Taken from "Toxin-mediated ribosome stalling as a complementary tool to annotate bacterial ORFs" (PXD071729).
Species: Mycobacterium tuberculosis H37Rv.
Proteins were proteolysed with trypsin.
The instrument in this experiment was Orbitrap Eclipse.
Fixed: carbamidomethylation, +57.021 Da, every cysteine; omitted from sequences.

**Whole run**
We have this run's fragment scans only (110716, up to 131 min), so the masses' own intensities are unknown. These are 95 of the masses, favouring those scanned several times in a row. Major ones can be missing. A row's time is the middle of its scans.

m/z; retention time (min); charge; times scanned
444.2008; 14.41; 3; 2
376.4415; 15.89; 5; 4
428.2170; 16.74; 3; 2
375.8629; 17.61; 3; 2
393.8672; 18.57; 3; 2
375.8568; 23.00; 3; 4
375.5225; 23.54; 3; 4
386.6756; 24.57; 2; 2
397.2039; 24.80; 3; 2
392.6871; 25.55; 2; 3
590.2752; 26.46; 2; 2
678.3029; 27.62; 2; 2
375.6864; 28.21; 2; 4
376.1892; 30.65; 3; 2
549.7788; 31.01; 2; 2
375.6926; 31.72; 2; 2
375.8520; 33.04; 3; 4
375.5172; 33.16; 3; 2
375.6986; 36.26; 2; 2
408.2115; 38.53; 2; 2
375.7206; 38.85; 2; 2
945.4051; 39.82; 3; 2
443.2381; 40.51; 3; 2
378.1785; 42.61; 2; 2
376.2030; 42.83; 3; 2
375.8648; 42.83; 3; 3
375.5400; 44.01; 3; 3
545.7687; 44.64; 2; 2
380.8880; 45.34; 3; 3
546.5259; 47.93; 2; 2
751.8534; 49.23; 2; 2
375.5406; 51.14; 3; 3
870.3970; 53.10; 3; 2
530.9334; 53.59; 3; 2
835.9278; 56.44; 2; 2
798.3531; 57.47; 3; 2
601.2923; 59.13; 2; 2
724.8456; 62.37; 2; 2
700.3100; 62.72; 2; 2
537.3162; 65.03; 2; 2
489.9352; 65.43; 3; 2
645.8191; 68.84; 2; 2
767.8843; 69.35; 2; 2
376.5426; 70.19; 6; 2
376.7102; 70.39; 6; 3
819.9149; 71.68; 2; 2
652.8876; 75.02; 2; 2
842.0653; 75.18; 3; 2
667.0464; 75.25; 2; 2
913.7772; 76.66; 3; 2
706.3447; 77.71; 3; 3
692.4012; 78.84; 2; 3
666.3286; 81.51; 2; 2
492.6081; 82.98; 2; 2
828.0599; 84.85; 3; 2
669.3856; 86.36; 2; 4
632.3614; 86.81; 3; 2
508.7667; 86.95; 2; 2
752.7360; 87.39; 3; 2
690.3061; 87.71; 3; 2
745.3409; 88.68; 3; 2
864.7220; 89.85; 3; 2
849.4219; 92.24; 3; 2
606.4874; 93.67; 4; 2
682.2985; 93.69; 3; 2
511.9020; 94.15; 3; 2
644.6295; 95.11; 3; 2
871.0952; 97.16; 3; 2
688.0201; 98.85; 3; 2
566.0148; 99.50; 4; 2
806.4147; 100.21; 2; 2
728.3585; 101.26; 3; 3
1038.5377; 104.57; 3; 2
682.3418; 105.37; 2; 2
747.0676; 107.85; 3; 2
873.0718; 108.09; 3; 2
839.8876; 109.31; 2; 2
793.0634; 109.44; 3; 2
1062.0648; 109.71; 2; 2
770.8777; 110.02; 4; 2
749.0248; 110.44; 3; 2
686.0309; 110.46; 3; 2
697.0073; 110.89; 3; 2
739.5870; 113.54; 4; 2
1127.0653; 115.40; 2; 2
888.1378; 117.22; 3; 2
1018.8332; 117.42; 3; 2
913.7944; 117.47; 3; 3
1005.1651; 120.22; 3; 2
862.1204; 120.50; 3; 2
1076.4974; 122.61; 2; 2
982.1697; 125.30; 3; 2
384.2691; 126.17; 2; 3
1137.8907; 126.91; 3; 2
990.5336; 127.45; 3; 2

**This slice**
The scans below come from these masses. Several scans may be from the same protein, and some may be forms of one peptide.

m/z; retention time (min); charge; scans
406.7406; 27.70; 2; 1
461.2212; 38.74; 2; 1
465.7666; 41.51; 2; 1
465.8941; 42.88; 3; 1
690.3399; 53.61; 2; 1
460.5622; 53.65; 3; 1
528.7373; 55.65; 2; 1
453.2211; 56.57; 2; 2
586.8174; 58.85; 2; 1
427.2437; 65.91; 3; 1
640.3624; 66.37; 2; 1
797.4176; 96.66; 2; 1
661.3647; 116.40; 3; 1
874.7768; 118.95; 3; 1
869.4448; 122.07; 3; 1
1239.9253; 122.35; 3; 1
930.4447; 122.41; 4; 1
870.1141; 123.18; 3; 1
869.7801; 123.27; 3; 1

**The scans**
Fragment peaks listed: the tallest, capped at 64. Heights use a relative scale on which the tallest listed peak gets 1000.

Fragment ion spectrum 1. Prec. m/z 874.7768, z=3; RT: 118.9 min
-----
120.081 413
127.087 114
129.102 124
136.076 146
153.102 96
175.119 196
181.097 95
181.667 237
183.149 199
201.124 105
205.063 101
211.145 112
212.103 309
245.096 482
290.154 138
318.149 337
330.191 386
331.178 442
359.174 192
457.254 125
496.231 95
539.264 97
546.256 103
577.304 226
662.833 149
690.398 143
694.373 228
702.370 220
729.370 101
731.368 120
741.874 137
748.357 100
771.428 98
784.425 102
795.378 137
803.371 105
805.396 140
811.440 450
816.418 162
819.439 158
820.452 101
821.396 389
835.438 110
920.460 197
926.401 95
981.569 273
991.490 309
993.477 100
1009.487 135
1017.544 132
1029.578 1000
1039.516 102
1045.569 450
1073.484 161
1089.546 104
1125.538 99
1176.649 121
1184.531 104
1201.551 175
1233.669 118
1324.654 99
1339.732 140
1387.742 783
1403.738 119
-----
Candidates:
* M(ox)GIIDFGAVAPM(ox)PGGFPIELGMTIR (very high, 99%)
Protein: Probable conserved ATP-binding protein ABC transporter (Rv3197, O53343)
What each peak is:
120.081 imm(F)
175.119 y1
183.149 int(PI-CO)
205.063 b2
211.145 int(PI)
212.103 int(PGG)
245.096 int(PM(ox))
290.154 a3
318.149 b3
359.174 int(PGGF)
546.256 b5
690.398 y6
694.373 y13++
803.371 b8-H2O
816.418 y15++
819.439 y7
821.396 b8
920.460 b9
991.490 b10
1029.578 y9
1176.649 y10
1233.669 y11
1387.742 y13

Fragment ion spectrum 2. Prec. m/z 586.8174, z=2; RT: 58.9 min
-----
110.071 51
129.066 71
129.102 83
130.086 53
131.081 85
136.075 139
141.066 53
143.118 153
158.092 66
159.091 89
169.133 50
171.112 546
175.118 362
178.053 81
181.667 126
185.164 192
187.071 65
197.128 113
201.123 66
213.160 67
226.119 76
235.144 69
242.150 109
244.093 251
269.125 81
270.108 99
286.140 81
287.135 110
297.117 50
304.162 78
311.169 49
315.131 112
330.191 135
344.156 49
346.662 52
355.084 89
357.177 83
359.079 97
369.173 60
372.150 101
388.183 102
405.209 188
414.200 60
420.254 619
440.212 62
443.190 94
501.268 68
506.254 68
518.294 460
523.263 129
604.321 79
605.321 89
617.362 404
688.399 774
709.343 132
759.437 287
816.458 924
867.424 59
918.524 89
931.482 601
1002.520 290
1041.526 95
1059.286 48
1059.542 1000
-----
Candidates:
* IGADGAAVLTER (very high, 99%)
Protein: Epoxide hydrolase EphG (ephG, O33283)
What each peak is:
129.066 int(GA)
143.118 a2
158.092 y1-NH3
171.112 b2
175.118 y1
185.164 int(VL-CO)
187.071 int(AD)
213.160 int(VL)
242.150 b3
244.093 int(GAD)
287.135 y2-NH3
304.162 y2
315.131 int(ADGA)
357.177 b4
388.183 y3-NH3
405.209 y3
414.200 b5
501.268 y4-NH3
518.294 y4
617.362 y5
688.399 y6
759.437 y7
816.458 y8
931.482 y9
1002.520 y10
1041.526 y11-H2O
1059.542 y11

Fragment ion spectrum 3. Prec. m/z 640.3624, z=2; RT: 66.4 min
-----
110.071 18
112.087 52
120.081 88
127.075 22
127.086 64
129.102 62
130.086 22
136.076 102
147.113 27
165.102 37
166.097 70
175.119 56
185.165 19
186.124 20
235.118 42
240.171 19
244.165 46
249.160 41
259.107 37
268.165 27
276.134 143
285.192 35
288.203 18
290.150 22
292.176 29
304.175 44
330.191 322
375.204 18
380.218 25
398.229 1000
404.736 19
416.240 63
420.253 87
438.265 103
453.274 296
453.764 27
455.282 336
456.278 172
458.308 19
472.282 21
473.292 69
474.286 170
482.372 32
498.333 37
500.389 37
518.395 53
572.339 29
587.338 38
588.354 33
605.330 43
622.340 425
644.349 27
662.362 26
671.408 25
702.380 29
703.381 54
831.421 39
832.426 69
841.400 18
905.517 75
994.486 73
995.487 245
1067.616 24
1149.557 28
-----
Candidates:
* FQVPHVVASAPK (high, 90%)
Protein: Probable conserved ATP-binding protein ABC transporter (Rv3197, O53343)
What each peak is:
110.071 imm(H)
120.081 imm(F)
129.102 y1-H2O
130.086 y1-NH3
147.113 y1
244.165 y2
259.107 b2-NH3
276.134 b2
375.204 b3
404.736 y8++
572.339 y6
671.408 y7
905.517 y9

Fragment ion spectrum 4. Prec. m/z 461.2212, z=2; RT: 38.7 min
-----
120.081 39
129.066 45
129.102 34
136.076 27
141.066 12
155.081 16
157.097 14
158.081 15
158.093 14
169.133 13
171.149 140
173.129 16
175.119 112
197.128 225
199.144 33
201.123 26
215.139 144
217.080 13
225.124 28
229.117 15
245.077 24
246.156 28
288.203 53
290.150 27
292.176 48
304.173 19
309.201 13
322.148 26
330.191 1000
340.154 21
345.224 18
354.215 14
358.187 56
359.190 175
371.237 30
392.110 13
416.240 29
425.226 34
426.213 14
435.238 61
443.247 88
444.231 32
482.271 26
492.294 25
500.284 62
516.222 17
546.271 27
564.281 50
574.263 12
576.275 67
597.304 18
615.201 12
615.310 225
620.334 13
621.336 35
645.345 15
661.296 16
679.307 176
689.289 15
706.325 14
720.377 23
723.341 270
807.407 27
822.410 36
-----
Candidates:
* EIDEM(ox)LR (very high, 99%)
Protein: Probable conserved ATP-binding protein ABC transporter (Rv3197, O53343)
What each peak is:
158.093 y1-NH3
175.119 y1
215.139 a2
225.124 b2-H2O
288.203 y2
340.154 y5++
435.238 y3
500.284 y4-CH4SO
546.271 y4-H2O
564.281 y4
615.310 y5-CH4SO
661.296 y5-H2O
679.307 y5

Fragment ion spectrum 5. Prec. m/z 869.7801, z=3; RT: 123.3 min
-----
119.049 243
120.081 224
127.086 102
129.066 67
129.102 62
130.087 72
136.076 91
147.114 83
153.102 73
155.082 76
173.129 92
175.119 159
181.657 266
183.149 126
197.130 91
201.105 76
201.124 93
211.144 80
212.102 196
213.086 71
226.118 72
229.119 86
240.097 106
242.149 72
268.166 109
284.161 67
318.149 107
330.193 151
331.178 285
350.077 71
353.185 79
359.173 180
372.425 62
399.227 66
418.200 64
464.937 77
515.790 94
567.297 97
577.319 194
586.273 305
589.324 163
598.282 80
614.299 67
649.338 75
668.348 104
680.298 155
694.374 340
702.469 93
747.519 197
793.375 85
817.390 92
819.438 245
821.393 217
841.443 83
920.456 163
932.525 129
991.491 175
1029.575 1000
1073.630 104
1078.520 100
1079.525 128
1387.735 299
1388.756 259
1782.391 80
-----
Candidates:
* M(ox)GIIDFGAVAPMPGGFPIELGMTIR isolated at M+1 (high, 90%)
Protein: Probable conserved ATP-binding protein ABC transporter (Rv3197, O53343)
What each peak is:
120.081 imm(F)
175.119 y1
212.102 int(PGG)
242.149 int(AVA)
268.166 int(VAP)
318.149 b3
359.173 int(PGGF)
399.227 int(GIID)
577.319 y5
694.374 y13++
819.438 y7
821.393 b8
920.456 b9
932.525 y8
991.491 b10
1029.575 y9
1387.735 y13

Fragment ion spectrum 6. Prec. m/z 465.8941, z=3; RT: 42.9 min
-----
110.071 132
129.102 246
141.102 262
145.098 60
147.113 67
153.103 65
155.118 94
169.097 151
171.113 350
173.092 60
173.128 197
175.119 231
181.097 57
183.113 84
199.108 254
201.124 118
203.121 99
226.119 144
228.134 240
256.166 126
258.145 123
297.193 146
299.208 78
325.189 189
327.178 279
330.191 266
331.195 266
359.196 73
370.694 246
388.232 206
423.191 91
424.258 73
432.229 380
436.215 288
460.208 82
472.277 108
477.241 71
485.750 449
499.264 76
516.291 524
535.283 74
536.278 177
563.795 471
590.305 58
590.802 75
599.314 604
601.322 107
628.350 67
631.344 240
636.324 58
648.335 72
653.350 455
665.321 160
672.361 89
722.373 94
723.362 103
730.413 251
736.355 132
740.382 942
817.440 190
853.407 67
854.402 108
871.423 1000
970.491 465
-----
Candidates:
* SKDEVTAELM(ox)EK (high, 90%)
Protein: Probable conserved ATP-binding protein ABC transporter (Rv3197, O53343)
What each peak is:
129.102 y1-H2O
147.113 y1
199.108 b2-NH3
258.145 y2-H2O
359.196 y3-CH4SO
423.191 y3
460.208 b4
472.277 y4-CH4SO
536.278 y4
601.322 y5-CH4SO
665.321 y5
672.361 y6-CH4SO
736.355 y6
Likely co-fragmented peptide: TPAGVVMSHQNVR (3+), giving y1 175.119, y3 388.232, y4 516.291, y5 653.350, y6 740.382, y7 871.423, y8 970.491

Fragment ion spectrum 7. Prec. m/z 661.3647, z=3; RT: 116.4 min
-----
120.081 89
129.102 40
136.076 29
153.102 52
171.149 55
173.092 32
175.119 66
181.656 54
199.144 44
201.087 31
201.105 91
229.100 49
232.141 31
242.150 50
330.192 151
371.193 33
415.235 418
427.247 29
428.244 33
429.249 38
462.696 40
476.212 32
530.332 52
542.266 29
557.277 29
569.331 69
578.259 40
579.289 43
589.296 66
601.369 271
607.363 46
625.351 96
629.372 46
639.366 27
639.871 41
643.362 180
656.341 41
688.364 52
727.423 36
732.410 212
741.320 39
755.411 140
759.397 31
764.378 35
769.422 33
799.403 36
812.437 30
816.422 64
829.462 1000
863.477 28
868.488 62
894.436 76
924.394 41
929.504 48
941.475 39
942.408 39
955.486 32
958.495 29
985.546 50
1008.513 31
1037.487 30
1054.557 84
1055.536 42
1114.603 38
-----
Candidates:
* VVIQEWIEGVPMAEIIR (very high, 99%)
Protein: Probable conserved ATP-binding protein ABC transporter (Rv3197, O53343)
What each peak is:
171.149 a2
173.092 int(AE-CO)
175.119 y1
199.144 b2
201.087 int(AE)
201.105 int(PM-CO)
229.100 int(PM)
242.150 int(IQ)
371.193 int(IQE)
415.235 y7++
530.332 y4
542.266 int(PMAEI)
557.277 int(IQEW)
569.331 b5
601.369 y5
732.410 y6
755.411 b6
812.437 y7-NH3
829.462 y7
868.488 b7
985.546 y9
1054.557 b9
1114.603 y10

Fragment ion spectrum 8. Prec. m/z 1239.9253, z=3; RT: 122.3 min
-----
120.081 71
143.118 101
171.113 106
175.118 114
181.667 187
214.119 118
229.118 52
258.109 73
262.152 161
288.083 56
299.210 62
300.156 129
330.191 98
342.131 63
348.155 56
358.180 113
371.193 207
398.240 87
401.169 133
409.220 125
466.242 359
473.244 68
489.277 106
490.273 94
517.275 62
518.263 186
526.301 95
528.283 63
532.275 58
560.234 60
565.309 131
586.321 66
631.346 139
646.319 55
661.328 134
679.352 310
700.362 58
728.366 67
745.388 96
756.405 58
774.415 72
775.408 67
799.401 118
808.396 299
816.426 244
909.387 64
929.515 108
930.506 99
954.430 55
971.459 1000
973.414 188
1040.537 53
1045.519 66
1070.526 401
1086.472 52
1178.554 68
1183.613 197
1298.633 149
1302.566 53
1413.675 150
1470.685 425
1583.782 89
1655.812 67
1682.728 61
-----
Candidates:
* AVEAFLNALQNEDFDTVDAALGDDLVYENVGFSR (very high, 99%)
Protein: Epoxide hydrolase EphG (ephG, O33283)
What each peak is:
120.081 imm(F)
143.118 a2
171.113 b2
175.118 y1
229.118 int(VE)
258.109 int(DAA)
262.152 y2
288.083 int(GDD)
300.156 b3
348.155 int(EAF)
371.193 b4
401.169 int(LGDD)
409.220 y3
466.242 y4
518.263 b5
565.309 y5
631.346 b6
679.352 y6
728.366 b7-NH3
745.388 b7
799.401 b8-NH3
808.396 y7
816.426 b8
929.515 b9
954.430 y8-NH3
971.459 y8
1040.537 b10-NH3
1070.526 y9
1183.613 y10
1298.633 y11
1413.675 y12
1470.685 y13
1583.782 y14
Likely co-fragmented peptide: AAALAQPVILEPIM(ox)AVEVTTPEDYMGDVIGDLNSR (3+), giving b3 214.119, b5 398.240, y4 489.277, b6 526.301, y6 661.328, y7 774.415

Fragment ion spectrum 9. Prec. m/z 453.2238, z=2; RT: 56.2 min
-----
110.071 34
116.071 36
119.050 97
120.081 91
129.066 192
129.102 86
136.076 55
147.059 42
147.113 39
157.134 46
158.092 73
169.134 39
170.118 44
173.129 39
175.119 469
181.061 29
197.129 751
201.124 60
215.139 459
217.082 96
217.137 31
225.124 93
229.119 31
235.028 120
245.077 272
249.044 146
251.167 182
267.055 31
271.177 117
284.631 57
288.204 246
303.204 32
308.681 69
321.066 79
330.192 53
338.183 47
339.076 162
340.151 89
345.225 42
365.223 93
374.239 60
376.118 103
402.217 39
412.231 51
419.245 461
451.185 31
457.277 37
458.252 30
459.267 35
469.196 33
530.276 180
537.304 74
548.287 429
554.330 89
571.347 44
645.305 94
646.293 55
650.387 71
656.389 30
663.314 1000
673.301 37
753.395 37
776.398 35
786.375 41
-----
Relative to scan 4, the neutral mass is about 15.99 Da lighter. Recurring here: that scan's y1 and y2. Shifted by that mass: that scan's y3 to 419.245, y4 to 548.287, y5 to 663.314.
Candidates:
* EIDEMLR (very high, 99%)
Protein: Probable conserved ATP-binding protein ABC transporter (Rv3197, O53343)
What each peak is:
158.092 y1-NH3
175.119 y1
201.124 int(ID-CO)
215.139 a2
217.082 int(DE-CO)
225.124 b2-H2O
229.119 int(ID)
245.077 int(DE)
271.177 y2-NH3
288.204 y2
340.151 b3-H2O
376.118 int(DEM)
402.217 y3-NH3
419.245 y3
469.196 b4-H2O
530.276 y4-H2O
548.287 y4
645.305 y5-H2O
646.293 y5-NH3
663.314 y5
776.398 y6

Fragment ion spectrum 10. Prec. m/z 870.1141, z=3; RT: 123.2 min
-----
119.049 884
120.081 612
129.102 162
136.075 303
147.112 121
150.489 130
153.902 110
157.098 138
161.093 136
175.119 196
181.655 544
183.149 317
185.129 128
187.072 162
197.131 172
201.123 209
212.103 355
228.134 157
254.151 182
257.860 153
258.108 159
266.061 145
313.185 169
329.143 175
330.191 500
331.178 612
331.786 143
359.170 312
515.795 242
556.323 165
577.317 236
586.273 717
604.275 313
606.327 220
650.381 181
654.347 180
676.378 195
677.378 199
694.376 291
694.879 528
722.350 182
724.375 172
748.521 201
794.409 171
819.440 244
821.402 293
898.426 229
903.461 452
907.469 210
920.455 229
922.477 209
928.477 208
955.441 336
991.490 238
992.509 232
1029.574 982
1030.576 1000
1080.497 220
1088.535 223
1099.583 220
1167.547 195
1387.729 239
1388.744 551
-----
Candidates:
* M(ox)GIIDFGAVAPMPGGFPIELGMTIR isolated at M+2 (high, 90%)
Protein: Probable conserved ATP-binding protein ABC transporter (Rv3197, O53343)
What each peak is:
120.081 imm(F)
175.119 y1
212.103 int(PGG)
228.134 int(GAV)
254.151 b3-CH4SO
359.170 int(PGGF)
577.317 y5
694.376 y13++
694.879 y13++ 13C
819.440 y7
920.455 b9
991.490 b10
1029.574 y9
1030.576 y9 13C
1088.535 b11
1387.729 y13
1388.744 y13 13C

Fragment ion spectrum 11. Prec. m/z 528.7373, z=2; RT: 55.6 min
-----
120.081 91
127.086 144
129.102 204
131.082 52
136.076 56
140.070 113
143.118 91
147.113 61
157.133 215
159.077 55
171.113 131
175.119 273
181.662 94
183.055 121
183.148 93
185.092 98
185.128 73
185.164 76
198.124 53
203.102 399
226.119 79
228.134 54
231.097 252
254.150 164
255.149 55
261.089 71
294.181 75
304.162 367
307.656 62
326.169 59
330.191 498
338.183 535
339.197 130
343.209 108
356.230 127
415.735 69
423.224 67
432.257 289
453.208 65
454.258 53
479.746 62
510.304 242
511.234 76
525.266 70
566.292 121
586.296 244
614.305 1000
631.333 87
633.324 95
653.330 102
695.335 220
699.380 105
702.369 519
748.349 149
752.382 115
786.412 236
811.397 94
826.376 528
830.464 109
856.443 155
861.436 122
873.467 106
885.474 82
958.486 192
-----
Candidates:
* TEMELDYR (very high, 99%)
Protein: Probable conserved ATP-binding protein ABC transporter (Rv3197, O53343)
What each peak is:
136.076 imm(Y)
175.119 y1
203.102 a2
231.097 b2
338.183 y2
453.208 y3
566.292 y4
695.335 y5
826.376 y6
Likely co-fragmented peptide: VAVSLGADAPR (2+), giving b2 171.113, y3 343.209, y6 586.296, y7 699.380, y8 786.412, y9 885.474

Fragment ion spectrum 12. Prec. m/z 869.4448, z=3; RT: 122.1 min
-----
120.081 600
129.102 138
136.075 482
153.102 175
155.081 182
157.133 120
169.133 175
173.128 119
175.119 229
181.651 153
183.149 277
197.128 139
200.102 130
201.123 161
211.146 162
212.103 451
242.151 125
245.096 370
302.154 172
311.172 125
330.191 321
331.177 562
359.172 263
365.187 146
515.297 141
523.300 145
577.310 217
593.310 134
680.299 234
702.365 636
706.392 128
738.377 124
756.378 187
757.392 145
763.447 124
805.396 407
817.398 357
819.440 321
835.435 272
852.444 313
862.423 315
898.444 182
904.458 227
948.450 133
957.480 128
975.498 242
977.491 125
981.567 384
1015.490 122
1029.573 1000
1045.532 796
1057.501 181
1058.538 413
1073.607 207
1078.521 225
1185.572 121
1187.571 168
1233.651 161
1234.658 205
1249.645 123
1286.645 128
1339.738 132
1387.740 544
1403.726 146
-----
Compared with scan 1, the neutral mass is about 16.00 Da lighter. Recurring here: scan 1's y1, y7, y9, y11 and y13. Moved by the same mass: scan 1's b3 to 302.154, b8 to 805.396, b9 to 904.458, b10 to 975.498.
Candidates:
* MGIIDFGAVAPM(ox)PGGFPIELGMTIR (moderate, 80%)
* MGIIDFGAVAPMPGGFPIELGM(ox)TIR (very low, 10%)
The fragments leave the site open.
Protein: Probable conserved ATP-binding protein ABC transporter (Rv3197, O53343)
What each peak is under the best match:
120.081 imm(F)
175.119 y1
212.103 int(PGG)
242.151 int(AVA)
302.154 b3
359.172 int(PGGF)
515.297 y9++
577.310 y5
805.396 b8
819.440 y7
904.458 b9
957.480 b10-H2O
975.498 b10
1029.573 y9
1233.651 y11
1234.658 y11 13C
1387.740 y13

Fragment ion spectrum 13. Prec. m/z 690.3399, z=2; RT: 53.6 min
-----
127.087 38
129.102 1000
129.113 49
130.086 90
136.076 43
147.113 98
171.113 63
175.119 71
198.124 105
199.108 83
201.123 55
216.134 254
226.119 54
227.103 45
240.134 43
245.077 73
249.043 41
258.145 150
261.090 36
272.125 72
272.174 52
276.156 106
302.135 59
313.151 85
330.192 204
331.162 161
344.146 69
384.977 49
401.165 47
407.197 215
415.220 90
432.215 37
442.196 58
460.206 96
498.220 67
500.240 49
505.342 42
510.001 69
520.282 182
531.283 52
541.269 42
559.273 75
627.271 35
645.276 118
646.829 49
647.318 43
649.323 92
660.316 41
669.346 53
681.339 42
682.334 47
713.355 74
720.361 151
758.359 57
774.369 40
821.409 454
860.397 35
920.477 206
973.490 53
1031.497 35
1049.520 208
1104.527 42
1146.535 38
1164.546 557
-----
Compared with scan 6, the neutral mass is about 16.00 Da lighter. Shared peaks include that scan's b4 and y1. Shifted by that mass: scan 6's y3 to 407.197, y4 to 520.282, y5 to 649.323, y6 to 720.361.
Candidates:
* SKDEVTAELMEK (very high, 99%)
Protein: Probable conserved ATP-binding protein ABC transporter (Rv3197, O53343)
What each peak is:
129.102 y1-H2O
130.086 y1-NH3
147.113 y1
198.124 b2-H2O
199.108 b2-NH3
201.123 int(VT)
216.134 b2
245.077 int(DE)
258.145 y2-H2O
261.090 int(ME)
276.156 y2
302.135 int(TAE)
313.151 b3-H2O
331.162 b3
344.146 int(DEV)
407.197 y3
415.220 int(TAEL)
442.196 b4-H2O
460.206 b4
520.282 y4
559.273 b5
646.829 y11++
649.323 y5
660.316 b6
681.339 p-H2O++
720.361 y6
821.409 y7
860.397 b8
920.477 y8
973.490 b9
1049.520 y9
1104.527 b10
1146.535 y10-H2O
1164.546 y10

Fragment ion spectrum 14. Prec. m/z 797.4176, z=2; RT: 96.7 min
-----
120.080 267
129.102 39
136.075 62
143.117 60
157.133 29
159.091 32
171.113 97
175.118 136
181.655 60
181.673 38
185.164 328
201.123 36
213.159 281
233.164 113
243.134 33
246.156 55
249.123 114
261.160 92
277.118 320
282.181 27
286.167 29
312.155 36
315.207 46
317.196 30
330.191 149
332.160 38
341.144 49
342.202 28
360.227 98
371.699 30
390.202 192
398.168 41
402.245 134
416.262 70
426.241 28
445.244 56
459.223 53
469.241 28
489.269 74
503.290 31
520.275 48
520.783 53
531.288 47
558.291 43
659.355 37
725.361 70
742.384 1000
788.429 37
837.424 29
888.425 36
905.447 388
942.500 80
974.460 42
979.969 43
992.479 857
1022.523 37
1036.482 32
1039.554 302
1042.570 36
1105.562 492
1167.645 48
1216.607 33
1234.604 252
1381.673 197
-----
Candidates:
* VLFELSYPNEGVAR (very high, 99%)
Protein: Large ribosomal subunit protein uL16 (rplP, P9WHD5)
What each peak is:
120.080 imm(F)
136.075 imm(Y)
175.118 y1
185.164 a2
201.123 int(LS)
213.159 b2
233.164 int(LF-CO)
243.134 int(EL)
246.156 y2
249.123 int(FE-CO)
261.160 int(LF)
277.118 int(FE)
341.144 int(PNE)
360.227 b3
371.699 y7++
390.202 int(LFE)
398.168 int(PNEG)
402.245 y4
489.269 b4
531.288 y5
725.361 y7-NH3
742.384 y7
888.425 y8-NH3
905.447 y8
974.460 y9-H2O
992.479 y9
1105.562 y10
1234.604 y11
1381.673 y12
Likely co-fragmented peptide: VALFGNDGANFDKPPSVQDVAAR (3+), giving b2 171.113, y4 416.262, y9 942.500, y10 1039.554, y11 1167.645

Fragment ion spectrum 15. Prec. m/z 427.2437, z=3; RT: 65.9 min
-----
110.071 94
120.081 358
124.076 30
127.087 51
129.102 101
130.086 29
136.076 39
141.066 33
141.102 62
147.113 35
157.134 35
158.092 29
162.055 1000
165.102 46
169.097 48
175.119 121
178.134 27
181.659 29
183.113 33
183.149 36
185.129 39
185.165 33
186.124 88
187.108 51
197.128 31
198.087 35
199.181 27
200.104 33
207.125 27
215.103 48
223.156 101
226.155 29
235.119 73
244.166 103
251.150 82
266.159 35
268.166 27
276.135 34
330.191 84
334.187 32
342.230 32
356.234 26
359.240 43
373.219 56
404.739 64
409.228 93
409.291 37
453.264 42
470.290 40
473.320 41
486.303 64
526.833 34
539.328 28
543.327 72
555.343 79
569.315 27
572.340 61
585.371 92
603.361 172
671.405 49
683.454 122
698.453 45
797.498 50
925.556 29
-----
The same neutral mass as scan 3, in a different charge state and at about the same time. Shared peaks include scan 3's b2, y1, y2, y6, y7 and y8++.
Candidates:
* FQVPHVVASAPK (very high, 99%)
Protein: Probable conserved ATP-binding protein ABC transporter (Rv3197, O53343)
What each peak is:
110.071 imm(H)
120.081 imm(F)
129.102 y1-H2O
130.086 y1-NH3
147.113 y1
226.155 y2-H2O
244.166 y2
276.135 b2
404.739 y8++
453.264 y9++
572.340 y6
671.405 y7

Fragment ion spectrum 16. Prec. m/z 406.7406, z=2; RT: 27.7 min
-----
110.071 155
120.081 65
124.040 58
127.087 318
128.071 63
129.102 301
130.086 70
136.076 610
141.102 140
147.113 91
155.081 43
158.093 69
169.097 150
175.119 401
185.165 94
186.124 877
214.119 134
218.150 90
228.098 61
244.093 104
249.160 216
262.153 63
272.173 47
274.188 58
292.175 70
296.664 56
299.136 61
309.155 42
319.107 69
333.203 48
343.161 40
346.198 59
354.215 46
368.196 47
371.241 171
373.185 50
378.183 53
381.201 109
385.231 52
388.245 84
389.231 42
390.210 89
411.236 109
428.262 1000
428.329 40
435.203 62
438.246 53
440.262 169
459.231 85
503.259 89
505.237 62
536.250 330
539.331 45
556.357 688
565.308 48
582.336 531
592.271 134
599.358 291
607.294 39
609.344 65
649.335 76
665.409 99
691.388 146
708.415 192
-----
Candidates: no reliable match

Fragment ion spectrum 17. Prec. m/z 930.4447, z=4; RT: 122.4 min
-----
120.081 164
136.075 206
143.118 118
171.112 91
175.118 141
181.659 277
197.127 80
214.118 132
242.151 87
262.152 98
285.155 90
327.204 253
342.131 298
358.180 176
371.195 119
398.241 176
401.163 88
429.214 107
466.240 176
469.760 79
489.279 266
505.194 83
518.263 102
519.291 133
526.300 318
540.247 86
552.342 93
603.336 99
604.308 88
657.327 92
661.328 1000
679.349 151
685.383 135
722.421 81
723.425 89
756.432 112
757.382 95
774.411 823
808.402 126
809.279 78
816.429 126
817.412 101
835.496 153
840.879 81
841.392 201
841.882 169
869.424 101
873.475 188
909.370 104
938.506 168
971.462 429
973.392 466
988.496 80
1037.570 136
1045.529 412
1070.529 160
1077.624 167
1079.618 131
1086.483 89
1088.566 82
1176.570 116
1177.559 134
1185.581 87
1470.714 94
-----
Candidates:
* AVEAFLNALQNEDFDTVDAALGDDLVYENVGFSR isolated at M+1 (high, 85%)
Protein: Epoxide hydrolase EphG (ephG, O33283)
What each peak is:
120.081 imm(F)
136.075 imm(Y)
143.118 a2
171.112 b2
175.118 y1
242.151 int(ALG)
262.152 y2
371.195 b4
466.240 y4
518.263 b5
679.349 y6
808.402 y7
816.429 b8
971.462 y8
1070.529 y9
1470.714 y13

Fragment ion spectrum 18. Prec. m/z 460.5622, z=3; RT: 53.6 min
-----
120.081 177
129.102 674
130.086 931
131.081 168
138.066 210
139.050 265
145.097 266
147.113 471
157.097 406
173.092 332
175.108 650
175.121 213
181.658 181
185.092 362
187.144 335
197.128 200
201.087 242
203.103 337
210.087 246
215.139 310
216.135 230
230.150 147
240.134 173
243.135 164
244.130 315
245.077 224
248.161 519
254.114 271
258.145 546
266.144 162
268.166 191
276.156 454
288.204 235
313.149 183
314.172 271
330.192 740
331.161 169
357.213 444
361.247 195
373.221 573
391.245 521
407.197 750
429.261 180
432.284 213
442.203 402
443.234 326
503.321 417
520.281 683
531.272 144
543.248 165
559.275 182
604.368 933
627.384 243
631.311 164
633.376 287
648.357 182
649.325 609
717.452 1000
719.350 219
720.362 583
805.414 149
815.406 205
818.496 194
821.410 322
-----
Same neutral mass as scan 13, at another charge and at about the same time. The peaks in common include scan 13's b5, y1, y2, y3, y4, y5, y6 and y7.
Candidates:
* SKDEVTAELMEK (very high, 99%)
Protein: Probable conserved ATP-binding protein ABC transporter (Rv3197, O53343)
What each peak is:
129.102 y1-H2O
130.086 y1-NH3
147.113 y1
216.135 b2
258.145 y2-H2O
276.156 y2
313.149 b3-H2O
314.172 int(AEL)
331.161 b3
407.197 y3
520.281 y4
559.275 b5
631.311 y5-H2O
649.325 y5
720.362 y6
821.410 y7

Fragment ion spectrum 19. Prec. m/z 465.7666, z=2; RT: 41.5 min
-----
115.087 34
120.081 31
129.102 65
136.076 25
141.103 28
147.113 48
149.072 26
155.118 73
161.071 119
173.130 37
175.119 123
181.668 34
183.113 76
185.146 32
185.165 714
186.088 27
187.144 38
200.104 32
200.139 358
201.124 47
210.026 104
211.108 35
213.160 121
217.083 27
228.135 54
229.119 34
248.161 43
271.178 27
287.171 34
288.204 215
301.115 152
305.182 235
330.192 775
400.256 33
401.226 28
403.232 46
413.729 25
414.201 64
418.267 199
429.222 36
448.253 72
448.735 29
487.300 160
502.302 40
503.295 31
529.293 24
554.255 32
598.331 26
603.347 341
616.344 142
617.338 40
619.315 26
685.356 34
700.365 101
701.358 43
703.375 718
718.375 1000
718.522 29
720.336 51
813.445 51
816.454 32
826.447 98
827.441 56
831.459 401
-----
Candidates:
* VLDGQLGTK (very high, 99%)
Protein: Probable conserved ATP-binding protein ABC transporter (Rv3197, O53343)
What each peak is:
129.102 y1-H2O
147.113 y1
185.165 a2
186.088 int(GQ)
201.124 y4-NH3++
213.160 b2
229.119 int(LD)
248.161 y2
287.171 y3-H2O
301.115 int(DGQ)
305.182 y3
400.256 y4-H2O
414.201 int(LDGQ)
418.267 y4
603.347 y6
700.365 y7-H2O
718.375 y7
813.445 y8-H2O
831.459 y8

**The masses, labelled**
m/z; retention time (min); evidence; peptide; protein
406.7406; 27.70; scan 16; not assigned; -
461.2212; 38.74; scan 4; EIDEM(ox)LR; Probable conserved ATP-binding protein ABC transporter (O53343)
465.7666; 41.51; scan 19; VLDGQLGTK; Probable conserved ATP-binding protein ABC transporter (O53343)
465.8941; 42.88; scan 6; SKDEVTAELM(ox)EK; Probable conserved ATP-binding protein ABC transporter (O53343)
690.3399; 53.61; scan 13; SKDEVTAELMEK; Probable conserved ATP-binding protein ABC transporter (O53343)
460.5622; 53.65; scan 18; SKDEVTAELMEK; Probable conserved ATP-binding protein ABC transporter (O53343)
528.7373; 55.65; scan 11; TEMELDYR; Probable conserved ATP-binding protein ABC transporter (O53343)
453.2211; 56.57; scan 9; EIDEMLR; Probable conserved ATP-binding protein ABC transporter (O53343)
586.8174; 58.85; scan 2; IGADGAAVLTER; ephG
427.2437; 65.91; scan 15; FQVPHVVASAPK; Probable conserved ATP-binding protein ABC transporter (O53343)
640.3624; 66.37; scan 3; FQVPHVVASAPK; Probable conserved ATP-binding protein ABC transporter (O53343)
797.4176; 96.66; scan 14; VLFELSYPNEGVAR; rplP
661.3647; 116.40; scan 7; VVIQEWIEGVPMAEIIR; Probable conserved ATP-binding protein ABC transporter (O53343)
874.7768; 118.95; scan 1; M(ox)GIIDFGAVAPM(ox)PGGFPIELGMTIR; Probable conserved ATP-binding protein ABC transporter (O53343)
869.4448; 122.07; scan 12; MGIIDFGAVAPM(ox)PGGFPIELGMTIR (site uncertain); Probable conserved ATP-binding protein ABC transporter (O53343)
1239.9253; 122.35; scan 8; AVEAFLNALQNEDFDTVDAALGDDLVYENVGFSR; ephG
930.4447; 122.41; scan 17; AVEAFLNALQNEDFDTVDAALGDDLVYENVGFSR isolated at M+1; ephG
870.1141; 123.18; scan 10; M(ox)GIIDFGAVAPMPGGFPIELGMTIR isolated at M+2; Probable conserved ATP-binding protein ABC transporter (O53343)
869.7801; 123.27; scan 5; M(ox)GIIDFGAVAPMPGGFPIELGMTIR isolated at M+1; Probable conserved ATP-binding protein ABC transporter (O53343)

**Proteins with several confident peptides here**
- Scans 1, 3, 4, 5, 6, 7, 9, 10, 11, 12, 13, 15, 18 and 19: 7 peptides of Probable conserved ATP-binding protein ABC transporter (Rv3197, O53343). These scans cover residues 43-54, 114-122, 201-208, 227-255, 300-324 and 354-360 of its 447 residues.
- Scans 2, 8 and 17: 2 peptides of Epoxide hydrolase EphG (ephG, O33283). These scans cover residues 20-53 and 80-91 of its 149 residues.